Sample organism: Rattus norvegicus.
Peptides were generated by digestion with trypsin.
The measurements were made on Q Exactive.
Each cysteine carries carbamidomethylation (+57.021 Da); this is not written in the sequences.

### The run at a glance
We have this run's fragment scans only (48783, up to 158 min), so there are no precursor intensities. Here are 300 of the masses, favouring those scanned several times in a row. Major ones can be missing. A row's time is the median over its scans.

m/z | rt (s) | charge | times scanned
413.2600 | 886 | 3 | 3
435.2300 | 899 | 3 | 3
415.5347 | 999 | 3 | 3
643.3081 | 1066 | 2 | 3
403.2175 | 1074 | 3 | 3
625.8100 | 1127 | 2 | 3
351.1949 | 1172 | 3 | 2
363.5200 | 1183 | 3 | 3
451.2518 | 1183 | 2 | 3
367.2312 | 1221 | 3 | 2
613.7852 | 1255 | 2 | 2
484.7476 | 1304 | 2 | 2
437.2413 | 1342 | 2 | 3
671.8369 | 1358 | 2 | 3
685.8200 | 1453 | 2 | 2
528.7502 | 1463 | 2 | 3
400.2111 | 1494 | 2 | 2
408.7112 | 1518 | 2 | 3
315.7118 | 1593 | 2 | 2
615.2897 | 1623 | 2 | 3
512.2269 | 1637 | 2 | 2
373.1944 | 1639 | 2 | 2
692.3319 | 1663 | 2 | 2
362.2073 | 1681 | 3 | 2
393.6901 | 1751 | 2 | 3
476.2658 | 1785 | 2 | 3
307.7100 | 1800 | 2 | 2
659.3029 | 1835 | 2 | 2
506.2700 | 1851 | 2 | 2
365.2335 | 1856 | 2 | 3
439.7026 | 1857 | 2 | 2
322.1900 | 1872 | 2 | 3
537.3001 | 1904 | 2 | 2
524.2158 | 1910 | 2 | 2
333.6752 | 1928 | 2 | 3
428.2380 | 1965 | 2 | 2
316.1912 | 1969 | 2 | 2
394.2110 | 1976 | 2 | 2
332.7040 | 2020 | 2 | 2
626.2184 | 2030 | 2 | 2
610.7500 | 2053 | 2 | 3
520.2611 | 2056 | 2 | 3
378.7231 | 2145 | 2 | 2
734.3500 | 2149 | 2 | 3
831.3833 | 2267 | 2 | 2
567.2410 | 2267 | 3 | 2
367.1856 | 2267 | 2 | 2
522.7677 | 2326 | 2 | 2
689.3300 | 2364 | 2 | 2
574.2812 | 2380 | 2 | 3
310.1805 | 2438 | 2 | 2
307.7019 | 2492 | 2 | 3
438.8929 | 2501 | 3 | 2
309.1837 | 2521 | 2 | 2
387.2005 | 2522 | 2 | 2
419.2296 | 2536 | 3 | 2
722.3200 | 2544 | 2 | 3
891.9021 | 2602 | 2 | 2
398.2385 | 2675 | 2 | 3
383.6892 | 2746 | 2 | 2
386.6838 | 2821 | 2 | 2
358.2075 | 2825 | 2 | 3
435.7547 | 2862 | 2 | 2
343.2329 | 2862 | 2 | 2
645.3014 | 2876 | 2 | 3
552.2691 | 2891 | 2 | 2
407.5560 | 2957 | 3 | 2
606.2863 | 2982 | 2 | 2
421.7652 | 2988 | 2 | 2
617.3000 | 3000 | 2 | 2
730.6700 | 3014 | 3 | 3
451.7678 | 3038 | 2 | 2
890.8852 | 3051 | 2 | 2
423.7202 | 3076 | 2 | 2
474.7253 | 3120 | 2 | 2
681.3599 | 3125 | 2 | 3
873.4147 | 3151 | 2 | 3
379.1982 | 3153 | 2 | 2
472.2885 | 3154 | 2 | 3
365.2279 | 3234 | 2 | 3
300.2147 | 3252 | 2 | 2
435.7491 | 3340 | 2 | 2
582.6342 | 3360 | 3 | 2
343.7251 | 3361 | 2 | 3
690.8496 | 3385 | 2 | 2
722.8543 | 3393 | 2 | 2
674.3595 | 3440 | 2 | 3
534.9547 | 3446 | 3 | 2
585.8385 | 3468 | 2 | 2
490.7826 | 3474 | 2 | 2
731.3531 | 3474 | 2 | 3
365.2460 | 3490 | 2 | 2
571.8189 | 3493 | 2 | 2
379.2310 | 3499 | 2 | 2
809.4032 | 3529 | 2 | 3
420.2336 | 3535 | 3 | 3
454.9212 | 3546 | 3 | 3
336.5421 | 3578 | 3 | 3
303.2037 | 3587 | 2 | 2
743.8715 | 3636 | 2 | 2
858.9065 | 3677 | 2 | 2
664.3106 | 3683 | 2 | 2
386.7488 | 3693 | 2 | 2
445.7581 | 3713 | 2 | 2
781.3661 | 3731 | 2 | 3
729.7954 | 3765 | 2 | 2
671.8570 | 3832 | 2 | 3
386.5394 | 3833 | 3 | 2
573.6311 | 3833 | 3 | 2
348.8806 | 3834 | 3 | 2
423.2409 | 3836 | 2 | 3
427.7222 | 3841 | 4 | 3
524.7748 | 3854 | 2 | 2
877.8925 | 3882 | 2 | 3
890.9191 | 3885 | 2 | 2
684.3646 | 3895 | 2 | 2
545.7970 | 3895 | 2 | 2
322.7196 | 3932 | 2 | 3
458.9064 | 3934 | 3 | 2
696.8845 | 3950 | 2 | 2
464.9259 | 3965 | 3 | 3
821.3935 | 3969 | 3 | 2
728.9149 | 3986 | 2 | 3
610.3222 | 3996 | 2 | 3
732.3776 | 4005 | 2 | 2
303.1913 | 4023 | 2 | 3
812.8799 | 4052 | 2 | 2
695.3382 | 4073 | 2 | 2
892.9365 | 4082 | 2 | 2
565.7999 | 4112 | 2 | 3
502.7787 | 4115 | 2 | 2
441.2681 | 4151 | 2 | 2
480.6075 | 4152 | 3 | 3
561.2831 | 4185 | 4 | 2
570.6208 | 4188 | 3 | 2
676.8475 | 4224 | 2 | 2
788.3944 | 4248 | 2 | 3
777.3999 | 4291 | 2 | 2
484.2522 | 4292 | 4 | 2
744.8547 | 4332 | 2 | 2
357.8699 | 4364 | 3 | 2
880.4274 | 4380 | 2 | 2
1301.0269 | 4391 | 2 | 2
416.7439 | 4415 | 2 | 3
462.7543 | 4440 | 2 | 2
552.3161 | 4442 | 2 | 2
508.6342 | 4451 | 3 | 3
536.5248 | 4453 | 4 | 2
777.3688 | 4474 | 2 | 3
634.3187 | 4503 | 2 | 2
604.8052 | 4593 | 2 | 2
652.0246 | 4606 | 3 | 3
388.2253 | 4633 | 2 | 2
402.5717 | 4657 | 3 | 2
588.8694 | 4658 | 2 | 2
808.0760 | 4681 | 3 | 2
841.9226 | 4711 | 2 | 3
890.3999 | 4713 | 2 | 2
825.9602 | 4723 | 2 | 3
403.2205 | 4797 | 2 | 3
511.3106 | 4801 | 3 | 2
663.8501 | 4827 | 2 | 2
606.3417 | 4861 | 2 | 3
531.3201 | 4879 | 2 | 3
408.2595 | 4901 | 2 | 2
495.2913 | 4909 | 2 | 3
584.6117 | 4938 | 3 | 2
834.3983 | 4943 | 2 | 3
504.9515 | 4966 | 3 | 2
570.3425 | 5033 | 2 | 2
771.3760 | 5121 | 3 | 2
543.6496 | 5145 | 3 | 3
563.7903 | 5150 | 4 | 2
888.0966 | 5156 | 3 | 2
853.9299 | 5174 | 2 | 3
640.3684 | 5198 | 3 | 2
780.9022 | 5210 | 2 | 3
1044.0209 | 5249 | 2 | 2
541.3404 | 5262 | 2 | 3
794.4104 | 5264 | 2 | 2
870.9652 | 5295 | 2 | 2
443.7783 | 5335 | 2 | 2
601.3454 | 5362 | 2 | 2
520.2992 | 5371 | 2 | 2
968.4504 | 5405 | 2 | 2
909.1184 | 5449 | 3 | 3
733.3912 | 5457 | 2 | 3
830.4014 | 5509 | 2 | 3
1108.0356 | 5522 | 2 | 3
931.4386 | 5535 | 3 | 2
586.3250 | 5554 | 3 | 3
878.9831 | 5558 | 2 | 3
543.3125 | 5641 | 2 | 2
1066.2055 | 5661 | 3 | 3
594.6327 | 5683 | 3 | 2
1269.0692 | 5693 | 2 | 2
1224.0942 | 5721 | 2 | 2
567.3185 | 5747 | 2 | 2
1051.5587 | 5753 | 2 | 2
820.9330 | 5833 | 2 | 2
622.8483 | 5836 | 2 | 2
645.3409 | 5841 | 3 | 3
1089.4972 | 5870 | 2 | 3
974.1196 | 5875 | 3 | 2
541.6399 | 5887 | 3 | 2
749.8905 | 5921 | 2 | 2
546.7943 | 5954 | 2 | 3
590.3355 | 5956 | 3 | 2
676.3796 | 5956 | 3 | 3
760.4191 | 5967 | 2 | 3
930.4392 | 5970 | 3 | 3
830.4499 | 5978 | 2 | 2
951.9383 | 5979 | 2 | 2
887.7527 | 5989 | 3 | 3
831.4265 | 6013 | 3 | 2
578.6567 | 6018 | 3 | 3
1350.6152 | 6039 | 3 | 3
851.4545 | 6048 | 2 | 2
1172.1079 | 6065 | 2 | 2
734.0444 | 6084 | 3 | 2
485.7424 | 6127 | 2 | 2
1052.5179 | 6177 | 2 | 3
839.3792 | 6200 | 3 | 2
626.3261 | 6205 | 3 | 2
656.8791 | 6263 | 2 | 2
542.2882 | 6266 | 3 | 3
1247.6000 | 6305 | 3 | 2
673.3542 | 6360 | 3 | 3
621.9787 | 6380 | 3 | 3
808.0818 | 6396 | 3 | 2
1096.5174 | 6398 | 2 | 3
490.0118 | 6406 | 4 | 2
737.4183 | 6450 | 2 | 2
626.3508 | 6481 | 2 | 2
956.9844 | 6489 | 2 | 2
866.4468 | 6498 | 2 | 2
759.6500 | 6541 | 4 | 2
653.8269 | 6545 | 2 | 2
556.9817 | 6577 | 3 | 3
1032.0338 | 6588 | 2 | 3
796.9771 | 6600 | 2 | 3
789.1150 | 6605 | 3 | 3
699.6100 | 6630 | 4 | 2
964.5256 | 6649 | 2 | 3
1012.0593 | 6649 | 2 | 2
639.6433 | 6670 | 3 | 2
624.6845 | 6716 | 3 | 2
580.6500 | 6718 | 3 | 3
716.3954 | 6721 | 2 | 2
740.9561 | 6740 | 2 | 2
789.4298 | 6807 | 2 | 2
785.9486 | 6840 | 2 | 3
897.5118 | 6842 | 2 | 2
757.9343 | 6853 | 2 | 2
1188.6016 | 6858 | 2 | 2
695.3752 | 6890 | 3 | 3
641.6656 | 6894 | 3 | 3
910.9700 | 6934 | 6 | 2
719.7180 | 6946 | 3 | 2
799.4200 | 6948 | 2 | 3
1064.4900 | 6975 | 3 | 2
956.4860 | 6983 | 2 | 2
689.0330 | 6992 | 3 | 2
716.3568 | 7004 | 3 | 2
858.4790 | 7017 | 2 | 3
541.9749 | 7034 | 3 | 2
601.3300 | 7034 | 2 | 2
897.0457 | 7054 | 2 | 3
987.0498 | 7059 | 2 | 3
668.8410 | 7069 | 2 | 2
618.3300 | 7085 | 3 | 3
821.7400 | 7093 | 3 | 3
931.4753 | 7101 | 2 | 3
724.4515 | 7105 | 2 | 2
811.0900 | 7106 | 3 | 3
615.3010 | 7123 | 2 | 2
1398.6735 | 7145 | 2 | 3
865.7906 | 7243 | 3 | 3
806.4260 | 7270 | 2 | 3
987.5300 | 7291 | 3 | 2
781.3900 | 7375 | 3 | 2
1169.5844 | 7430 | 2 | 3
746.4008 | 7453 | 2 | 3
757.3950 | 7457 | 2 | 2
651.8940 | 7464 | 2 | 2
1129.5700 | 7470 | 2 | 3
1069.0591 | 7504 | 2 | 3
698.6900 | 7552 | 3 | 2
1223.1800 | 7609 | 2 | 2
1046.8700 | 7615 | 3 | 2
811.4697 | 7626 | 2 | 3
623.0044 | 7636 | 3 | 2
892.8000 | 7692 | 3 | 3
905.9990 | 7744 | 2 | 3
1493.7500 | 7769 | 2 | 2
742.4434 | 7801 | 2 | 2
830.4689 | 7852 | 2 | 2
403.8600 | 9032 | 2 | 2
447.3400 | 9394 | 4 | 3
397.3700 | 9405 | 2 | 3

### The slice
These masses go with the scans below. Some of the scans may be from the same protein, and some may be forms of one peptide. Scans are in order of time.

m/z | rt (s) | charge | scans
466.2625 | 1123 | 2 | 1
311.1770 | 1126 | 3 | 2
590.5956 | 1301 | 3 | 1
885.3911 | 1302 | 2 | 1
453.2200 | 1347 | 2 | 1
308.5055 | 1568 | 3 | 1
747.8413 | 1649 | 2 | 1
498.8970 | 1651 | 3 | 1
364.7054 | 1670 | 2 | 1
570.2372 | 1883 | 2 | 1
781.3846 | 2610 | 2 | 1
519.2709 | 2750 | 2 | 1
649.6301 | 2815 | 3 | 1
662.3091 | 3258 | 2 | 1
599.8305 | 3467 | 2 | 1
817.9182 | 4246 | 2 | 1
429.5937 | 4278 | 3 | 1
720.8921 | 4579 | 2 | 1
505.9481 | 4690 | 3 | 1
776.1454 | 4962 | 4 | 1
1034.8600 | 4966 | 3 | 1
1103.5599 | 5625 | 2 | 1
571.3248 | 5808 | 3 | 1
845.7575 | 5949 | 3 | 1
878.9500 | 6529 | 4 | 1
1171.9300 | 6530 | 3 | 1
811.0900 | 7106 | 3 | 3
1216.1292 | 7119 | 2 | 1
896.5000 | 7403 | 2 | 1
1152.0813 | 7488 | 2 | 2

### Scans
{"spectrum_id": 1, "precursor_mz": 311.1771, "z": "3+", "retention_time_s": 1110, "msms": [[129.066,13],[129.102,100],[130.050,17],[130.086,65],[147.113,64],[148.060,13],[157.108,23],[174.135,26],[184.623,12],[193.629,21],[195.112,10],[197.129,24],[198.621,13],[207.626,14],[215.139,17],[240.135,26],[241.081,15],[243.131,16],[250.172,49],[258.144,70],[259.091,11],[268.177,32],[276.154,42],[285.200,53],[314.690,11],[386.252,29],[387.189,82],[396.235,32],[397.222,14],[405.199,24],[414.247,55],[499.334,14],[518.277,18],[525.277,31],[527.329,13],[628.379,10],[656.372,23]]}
Leading candidate: RKELEEK
How sure: very likely
Lower-ranked matches: none
Assignments: 129.102 y1-H2O+, 387.189 y3-H2O+, 258.144 y2-H2O+, 130.086 y1-NH3+, 147.113 y1+, 414.247 b3+, 285.200 b2+, 276.154 y2+, 396.235 b3-H2O+, 268.177 b2-NH3+, 386.252 a3+, 405.199 y3+, 656.372 b5+, 518.277 y4+, 215.139 internal EL-CO, 243.131 internal EL, 241.081 internal EE-H2O, 397.222 b3-NH3+, 207.626 b3++, 499.334 a4+, 527.329 b4+, 198.621 b3-H2O++, 259.091 internal EE, 628.379 a5+

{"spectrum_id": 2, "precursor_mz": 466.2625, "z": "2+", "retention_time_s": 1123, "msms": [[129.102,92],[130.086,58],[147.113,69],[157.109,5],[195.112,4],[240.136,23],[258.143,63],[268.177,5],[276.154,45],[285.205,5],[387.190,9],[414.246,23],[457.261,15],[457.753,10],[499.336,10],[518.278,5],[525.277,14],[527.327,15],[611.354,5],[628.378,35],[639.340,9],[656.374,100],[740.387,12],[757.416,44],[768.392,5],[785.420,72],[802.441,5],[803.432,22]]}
The same neutral mass as scan 1, at another charge and at about the same time. The peaks in common include scan 1's b2+, b3+, b4+, b5+, y1+, y2+ and y4+.
Leading candidate: RKELEEK
How sure: toss-up
Lower-ranked matches: none
Assignments: 656.374 b5+, 129.102 y1-H2O+, 785.420 b6+, 147.113 y1+, 258.143 y2-H2O+, 130.086 y1-NH3+, 276.154 y2+, 757.416 y6-H2O+, 628.378 a5+, 414.246 b3+, 457.261 precursor-H2O++, 527.327 b4+, 499.336 a4+, 457.753 precursor-NH3++, 639.340 b5-NH3+, 387.190 y3-H2O+, 285.205 b2+, 518.278 y4+, 768.392 b6-NH3+, 268.177 b2-NH3+

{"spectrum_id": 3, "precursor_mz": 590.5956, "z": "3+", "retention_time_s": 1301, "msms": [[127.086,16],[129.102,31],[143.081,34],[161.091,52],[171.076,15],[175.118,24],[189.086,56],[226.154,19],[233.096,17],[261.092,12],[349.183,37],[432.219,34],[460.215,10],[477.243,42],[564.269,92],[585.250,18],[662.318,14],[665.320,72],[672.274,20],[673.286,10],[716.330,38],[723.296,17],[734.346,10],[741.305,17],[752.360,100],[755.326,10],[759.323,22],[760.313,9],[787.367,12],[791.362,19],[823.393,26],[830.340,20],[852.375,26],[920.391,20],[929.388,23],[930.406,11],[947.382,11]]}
Leading candidate: STPKEDDSSASTSQSSR
How sure: near certain
Lower-ranked matches: none
Protein: Eukaryotic translation initiation factor 4B (Eif4b, Q5RKG9)
Assignments: 752.360 y7+, 564.269 y5+, 665.320 y6+, 189.086 b2+, 161.091 a2+, 477.243 y4+, 349.183 y3+, 823.393 y8+, 175.118 y1+, 929.388 b9-H2O+, 226.154 internal PK, 791.362 y15++, 585.250 internal PKEDD, 171.076 b2-H2O+, 947.382 b9+, 460.215 y4-NH3+, 755.326 b7-H2O+, 734.346 y7-H2O+

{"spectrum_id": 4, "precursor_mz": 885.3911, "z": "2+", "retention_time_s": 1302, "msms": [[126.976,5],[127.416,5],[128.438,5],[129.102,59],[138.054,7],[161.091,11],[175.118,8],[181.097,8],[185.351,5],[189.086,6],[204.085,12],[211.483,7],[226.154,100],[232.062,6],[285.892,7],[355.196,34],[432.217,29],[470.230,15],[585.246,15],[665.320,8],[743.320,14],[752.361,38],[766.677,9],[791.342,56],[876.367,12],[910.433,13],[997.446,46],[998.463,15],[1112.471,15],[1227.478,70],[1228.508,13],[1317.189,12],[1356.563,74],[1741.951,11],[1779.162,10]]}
The same neutral mass as scan 3, in a different charge state and at about the same time. The peaks in common include scan 3's b2+, y1+, y6+ and y7+.
Leading candidate: STPKEDDSSASTSQSSR
How sure: near certain
Lower-ranked matches: none
Protein: Eukaryotic translation initiation factor 4B (Eif4b, Q5RKG9)
Assignments: 1356.563 y13+, 791.342 y15++, 997.446 y10+, 752.361 y7+, 355.196 internal PKE, 585.246 internal PKEDD, 1112.471 y11+, 910.433 y9+, 161.091 a2+, 175.118 y1+, 665.320 y6+, 189.086 b2+

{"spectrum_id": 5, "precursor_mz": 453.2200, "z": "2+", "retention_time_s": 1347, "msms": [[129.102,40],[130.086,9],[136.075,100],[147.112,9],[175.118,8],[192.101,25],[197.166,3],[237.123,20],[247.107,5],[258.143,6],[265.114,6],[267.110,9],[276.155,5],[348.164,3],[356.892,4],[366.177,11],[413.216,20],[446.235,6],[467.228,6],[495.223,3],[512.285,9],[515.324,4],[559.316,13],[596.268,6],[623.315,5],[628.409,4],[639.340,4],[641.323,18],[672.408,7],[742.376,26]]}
Leading candidate: YTEVHEK
How sure: near certain
Lower-ranked matches: none
Protein: Tyrosine-protein phosphatase non-receptor type 23 (Ptpn23, O88902)
Assignments: 136.075 immonium Y, 129.102 y1-H2O+, 742.376 y6+, 237.123 a2+, 413.216 y3+, 641.323 y5+, 366.177 internal EVH, 512.285 y4+, 267.110 internal HE, 130.086 y1-NH3+, 147.112 y1+, 265.114 b2+, 258.143 y2-H2O+, 276.155 y2+, 623.315 y5-H2O+, 247.107 b2-H2O+, 348.164 internal EVH-H2O

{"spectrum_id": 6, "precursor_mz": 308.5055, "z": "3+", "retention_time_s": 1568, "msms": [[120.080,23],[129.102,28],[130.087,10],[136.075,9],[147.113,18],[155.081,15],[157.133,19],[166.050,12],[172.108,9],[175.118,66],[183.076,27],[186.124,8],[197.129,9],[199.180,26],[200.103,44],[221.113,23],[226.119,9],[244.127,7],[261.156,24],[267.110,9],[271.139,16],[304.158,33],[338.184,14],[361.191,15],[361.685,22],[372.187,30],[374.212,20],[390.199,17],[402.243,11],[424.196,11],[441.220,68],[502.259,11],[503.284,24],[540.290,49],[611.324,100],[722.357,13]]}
Leading candidate: not identified

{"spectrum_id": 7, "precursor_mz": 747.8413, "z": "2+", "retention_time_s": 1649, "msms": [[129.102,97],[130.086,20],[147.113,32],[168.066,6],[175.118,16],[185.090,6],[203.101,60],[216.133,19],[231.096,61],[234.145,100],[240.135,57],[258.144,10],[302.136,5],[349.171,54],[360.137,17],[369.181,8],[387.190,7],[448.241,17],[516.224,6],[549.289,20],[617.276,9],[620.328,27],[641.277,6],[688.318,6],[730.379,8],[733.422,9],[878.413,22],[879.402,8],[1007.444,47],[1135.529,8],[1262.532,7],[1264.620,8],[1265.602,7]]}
Leading candidate: TEEKEEEATVDSK
How sure: near certain
Lower-ranked matches: none
Protein: Collagen alpha-1(XVIII) chain (Col18a1, A0A8I6GLR1)
Assignments: 234.145 y2+, 129.102 y1-H2O+, 231.096 b2+, 203.101 a2+, 240.135 internal EK-H2O, 349.171 y3+, 1007.444 y9+, 147.113 y1+, 620.328 y6+, 878.413 y8+, 549.289 y5+, 130.086 y1-NH3+, 216.133 y2-H2O+, 360.137 b3+, 448.241 y4+, 258.144 internal EK, 617.276 b5+, 1135.529 y10+, 387.190 internal EEK, 688.318 y12-H2O++, 302.136 internal EAT

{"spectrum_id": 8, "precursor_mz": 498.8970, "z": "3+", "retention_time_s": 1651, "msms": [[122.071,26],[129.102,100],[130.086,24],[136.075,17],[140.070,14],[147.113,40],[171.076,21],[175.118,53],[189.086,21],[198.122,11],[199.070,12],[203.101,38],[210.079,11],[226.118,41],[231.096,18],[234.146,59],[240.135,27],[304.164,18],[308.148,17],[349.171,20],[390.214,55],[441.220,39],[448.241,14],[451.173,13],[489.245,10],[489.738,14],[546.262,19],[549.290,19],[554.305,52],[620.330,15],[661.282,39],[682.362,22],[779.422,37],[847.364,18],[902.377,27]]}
The same neutral mass as scan 7, at another charge and at about the same time. Shared peaks include that scan's b2+, y1+, y2+, y3+, y4+, y5+ and y6+.
Leading candidate: TEEKEEEATVDSK
How sure: near certain
Lower-ranked matches: none
Protein: Collagen alpha-1(XVIII) chain (Col18a1, A0A8I6GLR1)
Assignments: 129.102 y1-H2O+, 234.146 y2+, 147.113 y1+, 203.101 a2+, 130.086 y1-NH3+, 349.171 y3+, 549.290 y5+, 231.096 b2+, 620.330 y6+, 448.241 y4+

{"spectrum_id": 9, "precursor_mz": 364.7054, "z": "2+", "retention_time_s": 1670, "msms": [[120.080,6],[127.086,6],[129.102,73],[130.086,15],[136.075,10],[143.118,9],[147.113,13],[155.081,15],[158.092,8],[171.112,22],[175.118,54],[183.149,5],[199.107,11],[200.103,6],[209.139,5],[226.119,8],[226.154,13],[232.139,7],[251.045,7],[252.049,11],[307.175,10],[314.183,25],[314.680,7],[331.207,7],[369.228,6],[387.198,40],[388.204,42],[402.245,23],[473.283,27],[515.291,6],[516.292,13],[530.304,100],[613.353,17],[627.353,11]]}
Leading candidate: TPGAAVGR
How sure: near certain
Lower-ranked matches: none
Protein: Filamin binding LIM protein 1 (Fblim1, A0ABK0LP70)
Assignments: 530.304 y6+, 175.118 y1+, 473.283 y5+, 314.183 y7++, 402.245 y4+, 171.112 a2+, 155.081 internal PG, 627.353 y7+, 199.107 b2+, 158.092 y1-NH3+, 226.119 internal PGA, 331.207 y3+, 232.139 y2+, 127.086 internal PG-CO, 200.103 internal GAA

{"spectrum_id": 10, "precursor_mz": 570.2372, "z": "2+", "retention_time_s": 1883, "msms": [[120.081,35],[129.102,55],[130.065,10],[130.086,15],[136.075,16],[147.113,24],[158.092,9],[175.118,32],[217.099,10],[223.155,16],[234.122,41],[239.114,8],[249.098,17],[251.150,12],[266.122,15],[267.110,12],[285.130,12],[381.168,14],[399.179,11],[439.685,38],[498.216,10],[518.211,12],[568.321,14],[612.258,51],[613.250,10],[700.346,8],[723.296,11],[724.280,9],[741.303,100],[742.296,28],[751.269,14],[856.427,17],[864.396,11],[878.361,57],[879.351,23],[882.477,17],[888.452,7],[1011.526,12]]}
Leading candidate: NFHENCYR
How sure: near certain
Lower-ranked matches: none
Protein: Filamin binding LIM protein 1 (Fblim1, A0ABK0LP70)
Assignments: 741.303 y5+, 878.361 y6+, 612.258 y4+, 234.122 a2+, 439.685 y6++, 120.081 immonium F, 175.118 y1+, 249.098 internal HE-H2O, 136.075 immonium Y, 381.168 b3-H2O+, 267.110 internal HE, 723.296 y5-H2O+, 399.179 b3+, 498.216 y3+, 158.092 y1-NH3+, 724.280 y5-NH3+, 239.114 internal HE-CO

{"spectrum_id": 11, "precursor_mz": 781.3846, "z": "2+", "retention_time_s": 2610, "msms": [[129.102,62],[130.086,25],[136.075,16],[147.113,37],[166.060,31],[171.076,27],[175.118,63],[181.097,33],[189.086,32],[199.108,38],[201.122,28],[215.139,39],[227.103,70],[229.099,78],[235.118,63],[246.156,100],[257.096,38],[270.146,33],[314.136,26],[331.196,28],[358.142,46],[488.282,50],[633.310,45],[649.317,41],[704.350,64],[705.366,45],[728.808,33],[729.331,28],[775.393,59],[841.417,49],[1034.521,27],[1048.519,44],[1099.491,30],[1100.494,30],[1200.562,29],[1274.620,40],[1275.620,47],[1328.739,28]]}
Leading candidate: TSVPESSVAAGTGSPSK
How sure: near certain
Lower-ranked matches: none
Protein: LIM and calponin homology domains 1 (Limch1, A0A8I5XVC5)
Assignments: 704.350 y8+, 129.102 y1-H2O+, 775.393 y9+, 1275.620 y14+ M+1, 633.310 y7+, 1048.519 y12+, 1274.620 y14+, 147.113 y1+, 270.146 b3-H2O+, 189.086 b2+, 331.196 y3+, 171.076 b2-H2O+, 314.136 internal PES, 130.086 y1-NH3+

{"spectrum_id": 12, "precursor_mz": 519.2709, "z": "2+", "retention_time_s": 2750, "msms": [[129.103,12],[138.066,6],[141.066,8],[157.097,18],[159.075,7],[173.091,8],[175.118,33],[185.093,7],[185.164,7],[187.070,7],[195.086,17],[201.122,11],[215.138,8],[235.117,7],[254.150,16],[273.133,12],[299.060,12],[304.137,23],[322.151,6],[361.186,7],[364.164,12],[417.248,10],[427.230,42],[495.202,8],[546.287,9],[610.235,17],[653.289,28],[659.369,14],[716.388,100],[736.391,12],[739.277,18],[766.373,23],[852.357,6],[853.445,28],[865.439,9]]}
Leading candidate: SPHGLELER
How sure: near certain
Lower-ranked matches: none
Protein: Collagen alpha-1(XVIII) chain (Col18a1, A0A8I6GLR1)
Assignments: 716.388 y6+, 427.230 y7++, 175.118 y1+, 853.445 y7+, 304.137 b3-H2O+, 157.097 a2+, 195.086 internal HG, 659.369 y5+, 417.248 y3+, 546.287 y4+, 185.093 b2+, 235.117 internal PH, 322.151 b3+

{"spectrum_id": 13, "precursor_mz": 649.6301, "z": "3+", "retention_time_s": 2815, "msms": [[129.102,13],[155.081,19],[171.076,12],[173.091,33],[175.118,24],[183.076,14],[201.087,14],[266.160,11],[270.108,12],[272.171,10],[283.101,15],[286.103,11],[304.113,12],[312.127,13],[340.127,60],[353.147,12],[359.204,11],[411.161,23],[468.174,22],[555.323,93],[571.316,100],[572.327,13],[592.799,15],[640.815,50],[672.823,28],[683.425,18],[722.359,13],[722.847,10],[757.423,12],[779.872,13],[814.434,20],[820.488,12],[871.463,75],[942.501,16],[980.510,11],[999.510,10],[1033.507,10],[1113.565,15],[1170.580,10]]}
Leading candidate: EASTDVCGFCHKPVSPR
How sure: near certain
Lower-ranked matches: none
Protein: Filamin binding LIM protein 1 (Fblim1, A0ABK0LP70)
Assignments: 555.323 y5+, 173.091 a2+, 672.823 y11++, 175.118 y1+, 683.425 y6+, 592.799 y10++, 183.076 b2-H2O+, 201.087 b2+, 722.359 y12++, 779.872 y13++, 270.108 b3-H2O+, 820.488 y7+, 304.113 internal STD, 359.204 y3+, 286.103 internal STD-H2O, 980.510 y8+, 272.171 y2+

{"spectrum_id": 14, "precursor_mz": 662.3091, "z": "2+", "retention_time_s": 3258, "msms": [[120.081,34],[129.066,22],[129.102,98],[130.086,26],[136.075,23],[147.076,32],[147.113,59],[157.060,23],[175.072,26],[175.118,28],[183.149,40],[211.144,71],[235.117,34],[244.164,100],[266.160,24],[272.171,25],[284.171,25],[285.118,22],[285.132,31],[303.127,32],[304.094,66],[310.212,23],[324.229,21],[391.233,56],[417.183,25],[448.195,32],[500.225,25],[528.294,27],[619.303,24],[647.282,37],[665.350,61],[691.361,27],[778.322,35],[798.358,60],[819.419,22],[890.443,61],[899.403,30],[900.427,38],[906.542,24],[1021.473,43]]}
Leading candidate: SSQMAQYHFPK
How sure: near certain
Lower-ranked matches: none
Protein: Collagen alpha-1(XVIII) chain (Col18a1, A0A8I6GLR1)
Assignments: 244.164 y2+, 129.102 y1-H2O+, 890.443 y7+, 147.113 y1+, 391.233 y3+, 1021.473 y8+, 778.322 b7-H2O+, 120.081 immonium F, 147.076 a2+, 448.195 internal YHF, 303.127 b3+, 285.132 internal HF, 691.361 y5+, 528.294 y4+, 175.072 b2+, 130.086 y1-NH3+, 500.225 internal AQYH, 136.075 immonium Y, 157.060 b2-H2O+, 819.419 y6+, 285.118 b3-H2O+

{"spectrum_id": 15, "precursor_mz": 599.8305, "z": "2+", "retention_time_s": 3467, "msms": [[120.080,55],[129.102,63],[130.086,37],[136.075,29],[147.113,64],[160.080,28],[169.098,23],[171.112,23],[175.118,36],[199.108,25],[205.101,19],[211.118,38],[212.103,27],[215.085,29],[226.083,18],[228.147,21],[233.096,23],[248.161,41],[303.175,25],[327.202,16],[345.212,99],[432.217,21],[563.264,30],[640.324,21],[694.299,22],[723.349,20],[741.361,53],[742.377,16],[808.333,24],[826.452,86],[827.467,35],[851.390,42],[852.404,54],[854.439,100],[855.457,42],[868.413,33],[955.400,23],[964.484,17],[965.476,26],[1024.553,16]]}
Leading candidate: ARPWETLPTK
How sure: near certain
Lower-ranked matches: none
Protein: Filamin binding LIM protein 1 (Fblim1, A0ABK0LP70)
Assignments: 854.439 b7+, 345.212 y3+, 826.452 a7+, 147.113 y1+, 129.102 y1-H2O+, 741.361 b6+, 248.161 y2+, 211.118 b2-NH3+, 130.086 y1-NH3+, 640.324 b5+, 228.147 b2+, 723.349 b6-H2O+, 327.202 y3-H2O+

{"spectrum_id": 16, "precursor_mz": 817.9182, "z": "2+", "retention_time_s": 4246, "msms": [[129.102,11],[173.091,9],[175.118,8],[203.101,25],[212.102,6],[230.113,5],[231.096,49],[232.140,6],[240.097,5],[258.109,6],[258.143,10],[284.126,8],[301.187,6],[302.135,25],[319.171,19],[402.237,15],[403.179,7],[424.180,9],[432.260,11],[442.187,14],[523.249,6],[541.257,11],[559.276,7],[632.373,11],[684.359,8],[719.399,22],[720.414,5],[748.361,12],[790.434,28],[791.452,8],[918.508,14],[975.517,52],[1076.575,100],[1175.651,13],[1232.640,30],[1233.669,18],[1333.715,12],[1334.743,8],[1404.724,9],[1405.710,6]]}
Leading candidate: TEATGVTGQASSLLSGR
How sure: near certain
Lower-ranked matches: none
Protein: Collagen alpha-1(XVIII) chain (Col18a1, A0A8I6GLR1)
Assignments: 1076.575 y11+, 975.517 y10+, 231.096 b2+, 1232.640 y13+, 790.434 y8+, 302.135 b3+, 203.101 a2+, 719.399 y7+, 319.171 y3+, 442.187 b5-H2O+, 918.508 y9+, 1175.651 y12+, 1333.715 y14+, 541.257 b6-H2O+, 432.260 y4+, 632.373 y6+, 258.143 internal TGV, 173.091 internal AT, 1404.724 y15+, 175.118 y1+, 284.126 b3-H2O+, 559.276 b6+, 403.179 b4+, 232.140 y2+, 212.102 internal ATG-H2O, 230.113 internal ATG

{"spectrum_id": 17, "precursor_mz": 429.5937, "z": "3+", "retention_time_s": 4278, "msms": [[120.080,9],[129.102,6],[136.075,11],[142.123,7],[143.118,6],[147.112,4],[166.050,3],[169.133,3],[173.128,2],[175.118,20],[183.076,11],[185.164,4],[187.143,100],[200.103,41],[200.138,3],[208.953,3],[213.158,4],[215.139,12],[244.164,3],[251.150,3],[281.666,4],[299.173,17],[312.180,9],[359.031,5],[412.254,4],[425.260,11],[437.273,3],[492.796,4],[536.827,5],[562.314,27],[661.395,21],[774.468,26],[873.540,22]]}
Leading candidate: TIAQVLVHLHR
How sure: near certain
Lower-ranked matches: none
Protein: Gamma-soluble NSF attachment protein (Napg, A6IXL2)
Assignments: 187.143 a2+, 200.103 internal AQ, 562.314 y4+, 774.468 y6+, 873.540 y7+, 661.395 y5+, 175.118 y1+, 299.173 internal AQV, 215.139 b2+, 425.260 y3+, 312.180 y2+, 536.827 y9++, 281.666 y4++, 492.796 y8-NH3++, 412.254 internal IAQV, 185.164 internal VL-CO, 213.158 internal VL, 437.273 y7++, 251.150 internal HL

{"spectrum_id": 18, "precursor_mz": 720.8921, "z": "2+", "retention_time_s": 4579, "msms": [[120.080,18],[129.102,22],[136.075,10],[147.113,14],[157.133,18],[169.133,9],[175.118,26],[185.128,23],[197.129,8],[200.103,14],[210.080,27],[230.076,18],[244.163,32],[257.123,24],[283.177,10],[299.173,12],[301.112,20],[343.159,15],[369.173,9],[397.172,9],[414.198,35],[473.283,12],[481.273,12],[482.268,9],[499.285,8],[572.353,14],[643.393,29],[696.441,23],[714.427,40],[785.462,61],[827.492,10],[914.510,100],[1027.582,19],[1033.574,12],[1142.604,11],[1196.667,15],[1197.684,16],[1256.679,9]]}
Leading candidate: LANDIEAAAVQAVR
How sure: near certain
Lower-ranked matches: none
Protein: GDH/6PGL endoplasmic bifunctional protein (H6pd, A6IUC4)
Assignments: 914.510 y9+, 785.462 y8+, 714.427 y7+, 414.198 b4+, 643.393 y6+, 175.118 y1+, 185.128 b2+, 301.112 internal AND, 1027.582 y10+, 230.076 internal ND, 157.133 a2+, 343.159 internal NDI, 572.353 y5+, 200.103 internal QA, 473.283 y4+, 299.173 b3+, 1142.604 y11+, 397.172 b4-NH3+, 1256.679 y12+

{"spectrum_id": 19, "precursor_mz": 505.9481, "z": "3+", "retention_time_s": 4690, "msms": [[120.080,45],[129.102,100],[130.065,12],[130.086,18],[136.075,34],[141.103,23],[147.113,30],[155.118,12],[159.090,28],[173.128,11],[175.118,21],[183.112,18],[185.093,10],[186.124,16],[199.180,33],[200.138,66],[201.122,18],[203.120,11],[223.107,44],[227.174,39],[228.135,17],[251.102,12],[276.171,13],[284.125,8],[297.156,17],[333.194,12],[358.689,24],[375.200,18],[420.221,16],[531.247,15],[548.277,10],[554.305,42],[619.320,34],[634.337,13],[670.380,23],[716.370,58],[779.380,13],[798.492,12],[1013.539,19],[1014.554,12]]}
Leading candidate: NLFKPSLPAQSWK
How sure: near certain
Lower-ranked matches: none
Protein: GDH/6PGL endoplasmic bifunctional protein (H6pd, A6IUC4)
Assignments: 129.102 y1-H2O+, 200.138 a2+, 716.370 y6+, 120.080 immonium F, 619.320 y5+, 147.113 y1+, 159.090 immonium W, 358.689 y6++, 1013.539 y9+, 130.086 y1-NH3+, 201.122 internal SL, 183.112 internal SL-H2O, 375.200 b3+, 228.135 b2+, 297.156 internal PAQ, 420.221 y3+, 531.247 y4-NH3+, 276.171 internal FK, 333.194 y2+, 173.128 internal SL-CO, 548.277 y4+, 185.093 internal PS

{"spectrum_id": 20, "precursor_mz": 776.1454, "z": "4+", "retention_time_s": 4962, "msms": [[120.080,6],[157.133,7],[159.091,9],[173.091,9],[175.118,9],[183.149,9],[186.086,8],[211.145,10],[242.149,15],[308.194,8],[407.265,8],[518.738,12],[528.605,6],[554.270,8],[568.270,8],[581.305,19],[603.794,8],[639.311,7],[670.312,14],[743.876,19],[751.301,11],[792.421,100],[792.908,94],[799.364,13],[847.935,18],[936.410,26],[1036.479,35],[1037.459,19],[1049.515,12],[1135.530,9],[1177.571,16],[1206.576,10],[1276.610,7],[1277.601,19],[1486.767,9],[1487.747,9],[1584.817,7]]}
Leading candidate: TALPHGTDNEVAALQPPLVQLHEGSSYTR
How sure: near certain
Lower-ranked matches: none
Protein: Collagen alpha-1(XVIII) chain (Col18a1, A0A8I6GLR1)
Assignments: 792.421 y14++, 1036.479 b10+, 936.410 y8+, 743.876 y13++, 1277.601 b13+, 847.935 b17-H2O++, 1177.571 y10+, 242.149 internal LQ, 670.312 y6+, 799.364 y7+, 518.738 b10++, 1049.515 y9+, 211.145 internal LP, 1206.576 b12+, 1486.767 y13+, 183.149 internal LP-CO, 175.118 y1+, 173.091 b2+, 1135.530 b11+, 568.270 b11++, 603.794 b12++, 308.194 internal PPL, 407.265 internal PPLV, 639.311 b13++, 1276.610 y11+, 528.605 y14+++

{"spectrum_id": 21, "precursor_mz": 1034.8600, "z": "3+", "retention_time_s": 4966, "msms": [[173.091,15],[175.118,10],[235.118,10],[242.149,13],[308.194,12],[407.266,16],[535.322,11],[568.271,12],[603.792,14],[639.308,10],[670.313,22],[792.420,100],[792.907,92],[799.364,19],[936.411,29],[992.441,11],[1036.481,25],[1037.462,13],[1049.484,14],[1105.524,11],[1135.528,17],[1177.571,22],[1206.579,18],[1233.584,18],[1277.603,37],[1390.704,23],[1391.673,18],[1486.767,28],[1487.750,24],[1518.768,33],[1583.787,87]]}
Leading candidate: TALPHGTDNEVAALQPPLVQLHEGSSYTR isolated at M+1
How sure: near certain
Lower-ranked matches: none
Protein: Collagen alpha-1(XVIII) chain (Col18a1, A0A8I6GLR1)
Assignments: 792.420 y14++, 1583.787 y14+, 1277.603 b13+, 1518.768 b15+, 936.411 y8+, 1486.767 y13+, 1036.481 b10+, 1390.704 b14+, 1177.571 y10+, 670.313 y6+, 799.364 y7+, 1206.579 b12+, 1135.528 b11+, 407.266 internal PPLV, 173.091 b2+, 603.792 b12++, 1049.484 y9+, 242.149 internal LQ, 568.271 b11++, 308.194 internal PPL, 535.322 internal PPLVQ, 639.308 b13++, 175.118 y1+, 235.118 internal PH

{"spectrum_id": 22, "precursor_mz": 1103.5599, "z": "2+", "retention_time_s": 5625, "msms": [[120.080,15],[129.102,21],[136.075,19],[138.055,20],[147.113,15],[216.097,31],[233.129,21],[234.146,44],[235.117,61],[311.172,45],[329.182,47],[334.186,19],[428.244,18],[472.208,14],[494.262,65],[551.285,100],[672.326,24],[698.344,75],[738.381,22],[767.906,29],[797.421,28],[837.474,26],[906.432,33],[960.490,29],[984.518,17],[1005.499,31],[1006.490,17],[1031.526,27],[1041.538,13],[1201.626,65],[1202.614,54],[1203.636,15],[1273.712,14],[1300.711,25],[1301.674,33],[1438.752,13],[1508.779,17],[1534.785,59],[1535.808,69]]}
Leading candidate: ISQVEDPHVGLAYVFGPYSK
How sure: near certain
Lower-ranked matches: none
Protein: Collagen alpha-1(XVIII) chain (Col18a1, A0A8I6GLR1)
Assignments: 551.285 y5+, 698.344 y6+, 1201.626 y11+, 494.262 y4+, 235.117 internal PH, 1534.785 y14+, 329.182 b3+, 311.172 b3-H2O+, 234.146 y2+, 906.432 b8+, 216.097 internal SQ, 1005.499 b9+, 767.906 y14++, 960.490 y8+, 797.421 y7+, 1031.526 y9+, 1300.711 y12+, 672.326 b6+, 129.102 y1-H2O+, 136.075 immonium Y, 334.186 internal PHV, 428.244 b4+, 1508.779 b14+, 120.080 immonium F, 147.113 y1+, 472.208 internal QVED

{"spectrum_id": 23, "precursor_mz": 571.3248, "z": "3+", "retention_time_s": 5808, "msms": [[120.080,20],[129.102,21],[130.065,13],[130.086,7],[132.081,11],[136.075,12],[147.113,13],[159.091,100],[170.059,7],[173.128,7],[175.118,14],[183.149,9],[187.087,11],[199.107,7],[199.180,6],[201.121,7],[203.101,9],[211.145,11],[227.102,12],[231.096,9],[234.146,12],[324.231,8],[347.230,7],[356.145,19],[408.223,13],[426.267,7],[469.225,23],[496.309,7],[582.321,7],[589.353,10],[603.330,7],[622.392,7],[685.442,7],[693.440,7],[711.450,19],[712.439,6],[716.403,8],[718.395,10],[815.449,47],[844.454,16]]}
Leading candidate: KSPLITAWPEELISK
How sure: near certain
Lower-ranked matches: none
Protein: GDH/6PGL endoplasmic bifunctional protein (H6pd, A6IUC4)
Assignments: 159.091 immonium W, 815.449 y7+, 469.225 internal PEEL, 129.102 y1-H2O+, 711.450 b7+, 356.145 internal PEE, 408.223 y7++, 147.113 y1+, 227.102 internal PE, 234.146 y2+, 211.145 internal PL, 718.395 y6+, 589.353 y5+, 183.149 internal PL-CO, 622.392 b6-H2O+, 347.230 y3+, 199.107 b2-NH3+, 496.309 internal PLITA, 201.121 internal IS, 693.440 b7-H2O+, 130.086 y1-NH3+, 426.267 b4+, 173.128 internal IS-CO

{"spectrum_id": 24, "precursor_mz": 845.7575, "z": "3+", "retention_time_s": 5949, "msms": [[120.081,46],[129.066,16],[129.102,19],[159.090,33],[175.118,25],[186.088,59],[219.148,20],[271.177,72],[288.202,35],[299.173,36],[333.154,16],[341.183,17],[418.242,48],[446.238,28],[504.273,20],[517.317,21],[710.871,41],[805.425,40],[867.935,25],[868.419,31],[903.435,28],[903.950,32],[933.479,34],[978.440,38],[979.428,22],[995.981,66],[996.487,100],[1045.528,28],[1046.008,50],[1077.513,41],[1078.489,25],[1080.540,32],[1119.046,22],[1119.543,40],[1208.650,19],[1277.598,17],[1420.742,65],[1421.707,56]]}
Leading candidate: GAGLFVGQAGAADPDKFQGMISELR
How sure: near certain
Lower-ranked matches: none
Protein: Collagen alpha-1(XVIII) chain (Col18a1, A0A8I6GLR1)
Assignments: 996.487 y19++ M+1, 271.177 y2-NH3+, 995.981 y19++, 1420.742 y12+, 186.088 b3+, 418.242 a5+, 120.081 immonium F, 710.871 y12++, 1119.543 y21++ M+1, 805.425 y7+, 299.173 b4+, 288.202 y2+, 933.479 y8+, 1080.540 y9+, 446.238 b5+, 1045.528 y20++, 903.435 y17++, 175.118 y1+, 867.935 y16++, 1119.046 y21++, 504.273 y4+, 1208.650 y10+, 341.183 internal PDK, 129.066 b2+, 333.154 internal FQG

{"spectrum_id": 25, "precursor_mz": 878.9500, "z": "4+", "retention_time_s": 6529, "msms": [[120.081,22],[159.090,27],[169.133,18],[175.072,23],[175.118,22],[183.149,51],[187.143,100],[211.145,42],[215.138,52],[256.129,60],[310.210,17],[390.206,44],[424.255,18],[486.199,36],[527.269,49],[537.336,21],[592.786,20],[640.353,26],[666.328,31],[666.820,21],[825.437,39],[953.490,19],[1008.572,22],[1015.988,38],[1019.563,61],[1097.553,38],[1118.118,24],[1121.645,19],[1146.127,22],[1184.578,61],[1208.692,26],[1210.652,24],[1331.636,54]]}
Leading candidate: SSVPIVNLKDEVLSPSWDTLFSGSQGQLHSGAR isolated at M+1
How sure: very likely
Lower-ranked matches: SSVPIVN(+0.98)LKDEVLSPSWDTLFSGSQGQLHSGAR (long shot)
Protein: Collagen alpha-1(XVIII) chain (Col18a1, A0A8I6GLR1)
Assignments, taking the likeliest candidate: 187.143 internal TL-CO, 1184.578 y12+, 256.129 b3-H2O+, 1331.636 y13+, 215.138 internal TL, 183.149 internal PI-CO, 527.269 y5+, 390.206 y4+, 211.145 internal PI, 825.437 y8+, 1097.553 y11+, 1015.988 y19++, 486.199 internal PSWD, 666.328 y13++, 159.090 immonium W, 640.353 y6+, 175.072 b2+, 120.081 immonium F, 175.118 y1+, 592.786 y12++, 953.490 y9+, 424.255 internal PIVN

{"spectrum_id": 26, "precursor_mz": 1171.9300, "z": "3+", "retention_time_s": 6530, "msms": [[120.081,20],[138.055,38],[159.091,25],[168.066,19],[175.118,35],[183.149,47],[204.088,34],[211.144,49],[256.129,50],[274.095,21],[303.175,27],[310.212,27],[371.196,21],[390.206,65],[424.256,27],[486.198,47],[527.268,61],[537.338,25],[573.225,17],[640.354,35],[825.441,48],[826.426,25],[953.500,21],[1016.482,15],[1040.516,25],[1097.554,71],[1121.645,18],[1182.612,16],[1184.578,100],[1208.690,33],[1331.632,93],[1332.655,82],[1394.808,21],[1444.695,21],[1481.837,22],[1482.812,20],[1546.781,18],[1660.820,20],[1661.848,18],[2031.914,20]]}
Leading candidate: SSVPIVNLKDEVLSPSWDTLFSGSQGQLHSGAR isolated at M+2
How sure: very likely
Lower-ranked matches: SSVPIVN(+0.98)LKDEVLSPSWDTLFSGSQGQLHSGAR isolated at M+1 (long shot)
Protein: Collagen alpha-1(XVIII) chain (Col18a1, A0A8I6GLR1)
Assignments, taking the likeliest candidate: 1184.578 y12+, 1331.632 y13+, 1097.554 y11+, 390.206 y4+, 527.268 y5+, 256.129 b3-H2O+, 211.144 internal PI, 825.441 y8+, 486.198 internal PSWD, 183.149 internal PI-CO, 175.118 y1+, 640.354 y6+, 310.212 internal VPI, 303.175 y3+, 424.256 internal PIVN, 1040.516 y10+, 159.091 immonium W, 537.338 internal PIVNL, 1481.837 b14+, 1394.808 b13+, 953.500 y9+, 371.196 b4+, 1660.820 y16+, 120.081 immonium F

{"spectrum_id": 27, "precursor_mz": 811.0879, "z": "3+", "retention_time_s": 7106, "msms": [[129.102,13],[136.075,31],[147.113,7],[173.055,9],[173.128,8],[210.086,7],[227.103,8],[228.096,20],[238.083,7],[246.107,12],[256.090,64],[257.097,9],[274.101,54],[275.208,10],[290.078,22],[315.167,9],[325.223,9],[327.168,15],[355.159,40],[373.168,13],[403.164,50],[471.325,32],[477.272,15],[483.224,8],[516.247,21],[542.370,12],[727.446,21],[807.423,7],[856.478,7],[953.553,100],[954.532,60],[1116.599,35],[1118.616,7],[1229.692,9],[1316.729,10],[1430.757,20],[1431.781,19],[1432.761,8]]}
Leading candidate: DGTVLCELINSLYPEGQAPVKK
How sure: near certain
Lower-ranked matches: none
Protein: Transgelin-2 (Tagln2, Q5XFX0)
Assignments: 953.553 y9+, 256.090 b3-H2O+, 274.101 b3+, 403.164 internal LCE, 355.159 b4-H2O+, 1116.599 y10+, 471.325 y4+, 136.075 immonium Y, 290.078 internal CE, 516.247 internal LCEL, 727.446 y7+, 1430.757 y13+, 477.272 y9++, 373.168 b4+, 129.102 y1-H2O+, 246.107 a3+, 542.370 y5+, 275.208 y2+, 1316.729 y12+, 173.055 b2+, 315.167 internal INS, 1229.692 y11+, 325.223 internal PVK, 227.103 internal PE, 856.478 y8+, 147.113 y1+

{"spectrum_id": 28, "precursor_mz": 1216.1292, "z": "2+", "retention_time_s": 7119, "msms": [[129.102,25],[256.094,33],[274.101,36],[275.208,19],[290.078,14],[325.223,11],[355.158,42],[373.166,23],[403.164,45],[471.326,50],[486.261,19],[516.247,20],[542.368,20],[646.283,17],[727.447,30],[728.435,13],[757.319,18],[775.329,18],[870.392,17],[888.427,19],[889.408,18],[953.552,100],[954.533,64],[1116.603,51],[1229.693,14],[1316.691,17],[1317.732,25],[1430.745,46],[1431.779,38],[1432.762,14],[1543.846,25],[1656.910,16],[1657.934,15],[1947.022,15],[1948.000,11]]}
Same neutral mass as scan 27, at another charge and at about the same time. Recurring here: scan 27's y2+, y4+, y5+, y7+, y9+, y10+, y11+ and y13+.
Leading candidate: DGTVLCELINSLYPEGQAPVKK
How sure: near certain
Lower-ranked matches: none
Protein: Transgelin-2 (Tagln2, Q5XFX0)
Assignments: 953.552 y9+, 1116.603 y10+, 471.326 y4+, 1430.745 y13+, 403.164 internal LCE, 355.158 b4-H2O+, 274.101 b3+, 256.094 b3-H2O+, 727.447 y7+, 1543.846 y14+, 129.102 y1-H2O+, 373.166 b4+, 516.247 internal LCEL, 542.368 y5+, 275.208 y2+, 486.261 b5+, 888.427 b8+, 757.319 b7-H2O+, 775.329 b7+, 646.283 b6+, 870.392 b8-H2O+, 1656.910 y15+, 290.078 internal CE, 1229.693 y11+, 325.223 internal PVK

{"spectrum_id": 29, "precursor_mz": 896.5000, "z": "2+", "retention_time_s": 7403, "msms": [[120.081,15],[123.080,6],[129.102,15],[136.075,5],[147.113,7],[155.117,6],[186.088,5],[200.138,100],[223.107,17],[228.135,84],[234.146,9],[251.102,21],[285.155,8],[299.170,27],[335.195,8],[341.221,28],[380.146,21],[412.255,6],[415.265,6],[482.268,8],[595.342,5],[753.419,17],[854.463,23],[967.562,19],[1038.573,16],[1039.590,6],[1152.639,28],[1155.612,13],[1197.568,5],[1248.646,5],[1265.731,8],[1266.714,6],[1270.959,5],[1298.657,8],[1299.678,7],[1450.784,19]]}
Leading candidate: NILGQINALTGTLFTSK isolated at M+1
How sure: near certain
Lower-ranked matches: none
Protein: Elongation factor-like GTPase 1 (Efl1, A6JCK4)
Assignments: 200.138 a2+, 228.135 b2+, 1152.639 y11+, 341.221 b3+, 299.170 internal LGQ, 854.463 y8+, 1450.784 y14+, 967.562 y9+, 753.419 b7+, 1038.573 b10+, 120.081 immonium F, 129.102 y1-H2O+, 234.146 y2+, 335.195 y3+, 1265.731 y12+, 482.268 y4+, 147.113 y1+, 412.255 internal ILGQ, 595.342 y5+, 186.088 internal GQ

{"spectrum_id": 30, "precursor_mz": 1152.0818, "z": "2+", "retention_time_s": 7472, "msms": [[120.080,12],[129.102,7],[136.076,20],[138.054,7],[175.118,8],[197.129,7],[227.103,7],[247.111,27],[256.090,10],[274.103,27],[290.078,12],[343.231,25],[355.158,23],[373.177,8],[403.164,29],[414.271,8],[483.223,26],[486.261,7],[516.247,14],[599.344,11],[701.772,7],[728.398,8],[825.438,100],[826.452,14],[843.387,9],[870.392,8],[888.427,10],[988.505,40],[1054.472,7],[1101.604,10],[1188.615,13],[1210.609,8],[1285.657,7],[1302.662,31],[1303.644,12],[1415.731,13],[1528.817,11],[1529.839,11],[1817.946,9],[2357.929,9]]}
Against scan 27, this peptide measures about 128.09 Da lighter. Recurring here: scan 27's b3+ and b4+. Shifted by that mass: scan 27's y4+ to 343.231 (y3+ here), y5+ to 414.271 (y4+ here), y7+ to 599.344 (y6+ here), y8+ to 728.398 (y7+ here), y10+ to 988.505 (y9+ here).
Leading candidate: DGTVLCELINSLYPEGQAPVK
How sure: near certain
Lower-ranked matches: none
Protein: Transgelin-2 (Tagln2, Q5XFX0)
Assignments: 825.438 y8+, 988.505 y9+, 1302.662 y12+, 403.164 internal LCE, 274.103 b3+, 343.231 y3+, 355.158 b4-H2O+, 136.076 immonium Y, 516.247 internal LCEL, 1415.731 y13+, 1188.615 y11+, 290.078 internal CE, 599.344 y6+, 1528.817 y14+, 256.090 b3-H2O+, 1101.604 y10+, 888.427 b8+, 1817.946 y16+, 414.271 y4+, 870.392 b8-H2O+, 373.177 b4+, 728.398 y7+, 1285.657 y12-NH3+, 486.261 b5+, 129.102 y1-H2O+, 197.129 internal PV, 227.103 internal PE

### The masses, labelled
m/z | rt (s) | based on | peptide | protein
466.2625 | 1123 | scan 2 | RKELEEK (uncertain) | -
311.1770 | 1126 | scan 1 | RKELEEK | -
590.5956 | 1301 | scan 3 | STPKEDDSSASTSQSSR | Eif4b
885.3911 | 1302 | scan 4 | STPKEDDSSASTSQSSR | Eif4b
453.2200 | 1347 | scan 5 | YTEVHEK | Ptpn23
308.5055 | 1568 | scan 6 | not assigned | -
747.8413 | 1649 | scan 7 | TEEKEEEATVDSK | Col18a1
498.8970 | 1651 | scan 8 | TEEKEEEATVDSK | Col18a1
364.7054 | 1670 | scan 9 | TPGAAVGR | Fblim1
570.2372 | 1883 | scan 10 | NFHENCYR | Fblim1
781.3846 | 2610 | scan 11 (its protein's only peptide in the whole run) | TSVPESSVAAGTGSPSK | Limch1 (rests on one peptide)
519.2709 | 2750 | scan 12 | SPHGLELER | Col18a1
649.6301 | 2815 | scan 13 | EASTDVCGFCHKPVSPR | Fblim1
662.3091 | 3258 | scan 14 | SSQMAQYHFPK | Col18a1
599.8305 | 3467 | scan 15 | ARPWETLPTK | Fblim1
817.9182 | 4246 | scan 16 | TEATGVTGQASSLLSGR | Col18a1
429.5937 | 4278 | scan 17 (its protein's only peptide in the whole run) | TIAQVLVHLHR | Napg (rests on one peptide)
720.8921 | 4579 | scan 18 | LANDIEAAAVQAVR | H6pd
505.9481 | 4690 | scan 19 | NLFKPSLPAQSWK | H6pd
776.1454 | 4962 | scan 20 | TALPHGTDNEVAALQPPLVQLHEGSSYTR | Col18a1
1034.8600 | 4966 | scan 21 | TALPHGTDNEVAALQPPLVQLHEGSSYTR isolated at M+1 | Col18a1
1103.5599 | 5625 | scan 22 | ISQVEDPHVGLAYVFGPYSK | Col18a1
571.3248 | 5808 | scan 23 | KSPLITAWPEELISK | H6pd
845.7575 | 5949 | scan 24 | GAGLFVGQAGAADPDKFQGMISELR | Col18a1
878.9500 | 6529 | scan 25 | SSVPIVNLKDEVLSPSWDTLFSGSQGQLHSGAR isolated at M+1 | Col18a1
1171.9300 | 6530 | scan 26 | SSVPIVNLKDEVLSPSWDTLFSGSQGQLHSGAR isolated at M+2 | Col18a1
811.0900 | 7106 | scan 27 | DGTVLCELINSLYPEGQAPVKK | Tagln2
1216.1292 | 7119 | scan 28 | DGTVLCELINSLYPEGQAPVKK | Tagln2
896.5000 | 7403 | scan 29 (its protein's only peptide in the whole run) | NILGQINALTGTLFTSK isolated at M+1 | Efl1 (rests on one peptide)
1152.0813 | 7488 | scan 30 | DGTVLCELINSLYPEGQAPVK | Tagln2

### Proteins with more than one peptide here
- Scans 7, 8, 12, 14, 16, 20, 21, 22, 24, 25 and 26: 8 peptides of Collagen alpha-1(XVIII) chain (Col18a1, A0A8I6GLR1). These scans cover residues 513-543, 648-681, 751-763, 1514-1542, 1668-1700 and 1741-1757 of its 1785 residues.
- Scans 9, 10, 13 and 15: 4 peptides of Filamin binding LIM protein 1 (Fblim1, A0ABK0LP70). These scans cover residues 216-233, 356-372 and 506-513 of its 552 residues.
- Scans 18, 19 and 23: 3 peptides of GDH/6PGL endoplasmic bifunctional protein (H6pd, A6IUC4). These scans cover residues 422-434 and 558-586 of its 797 residues.
- Scans 27, 28 and 30: 2 peptides of Transgelin-2 (Tagln2, Q5XFX0). These scans cover residues 58-79 of its 199 residues.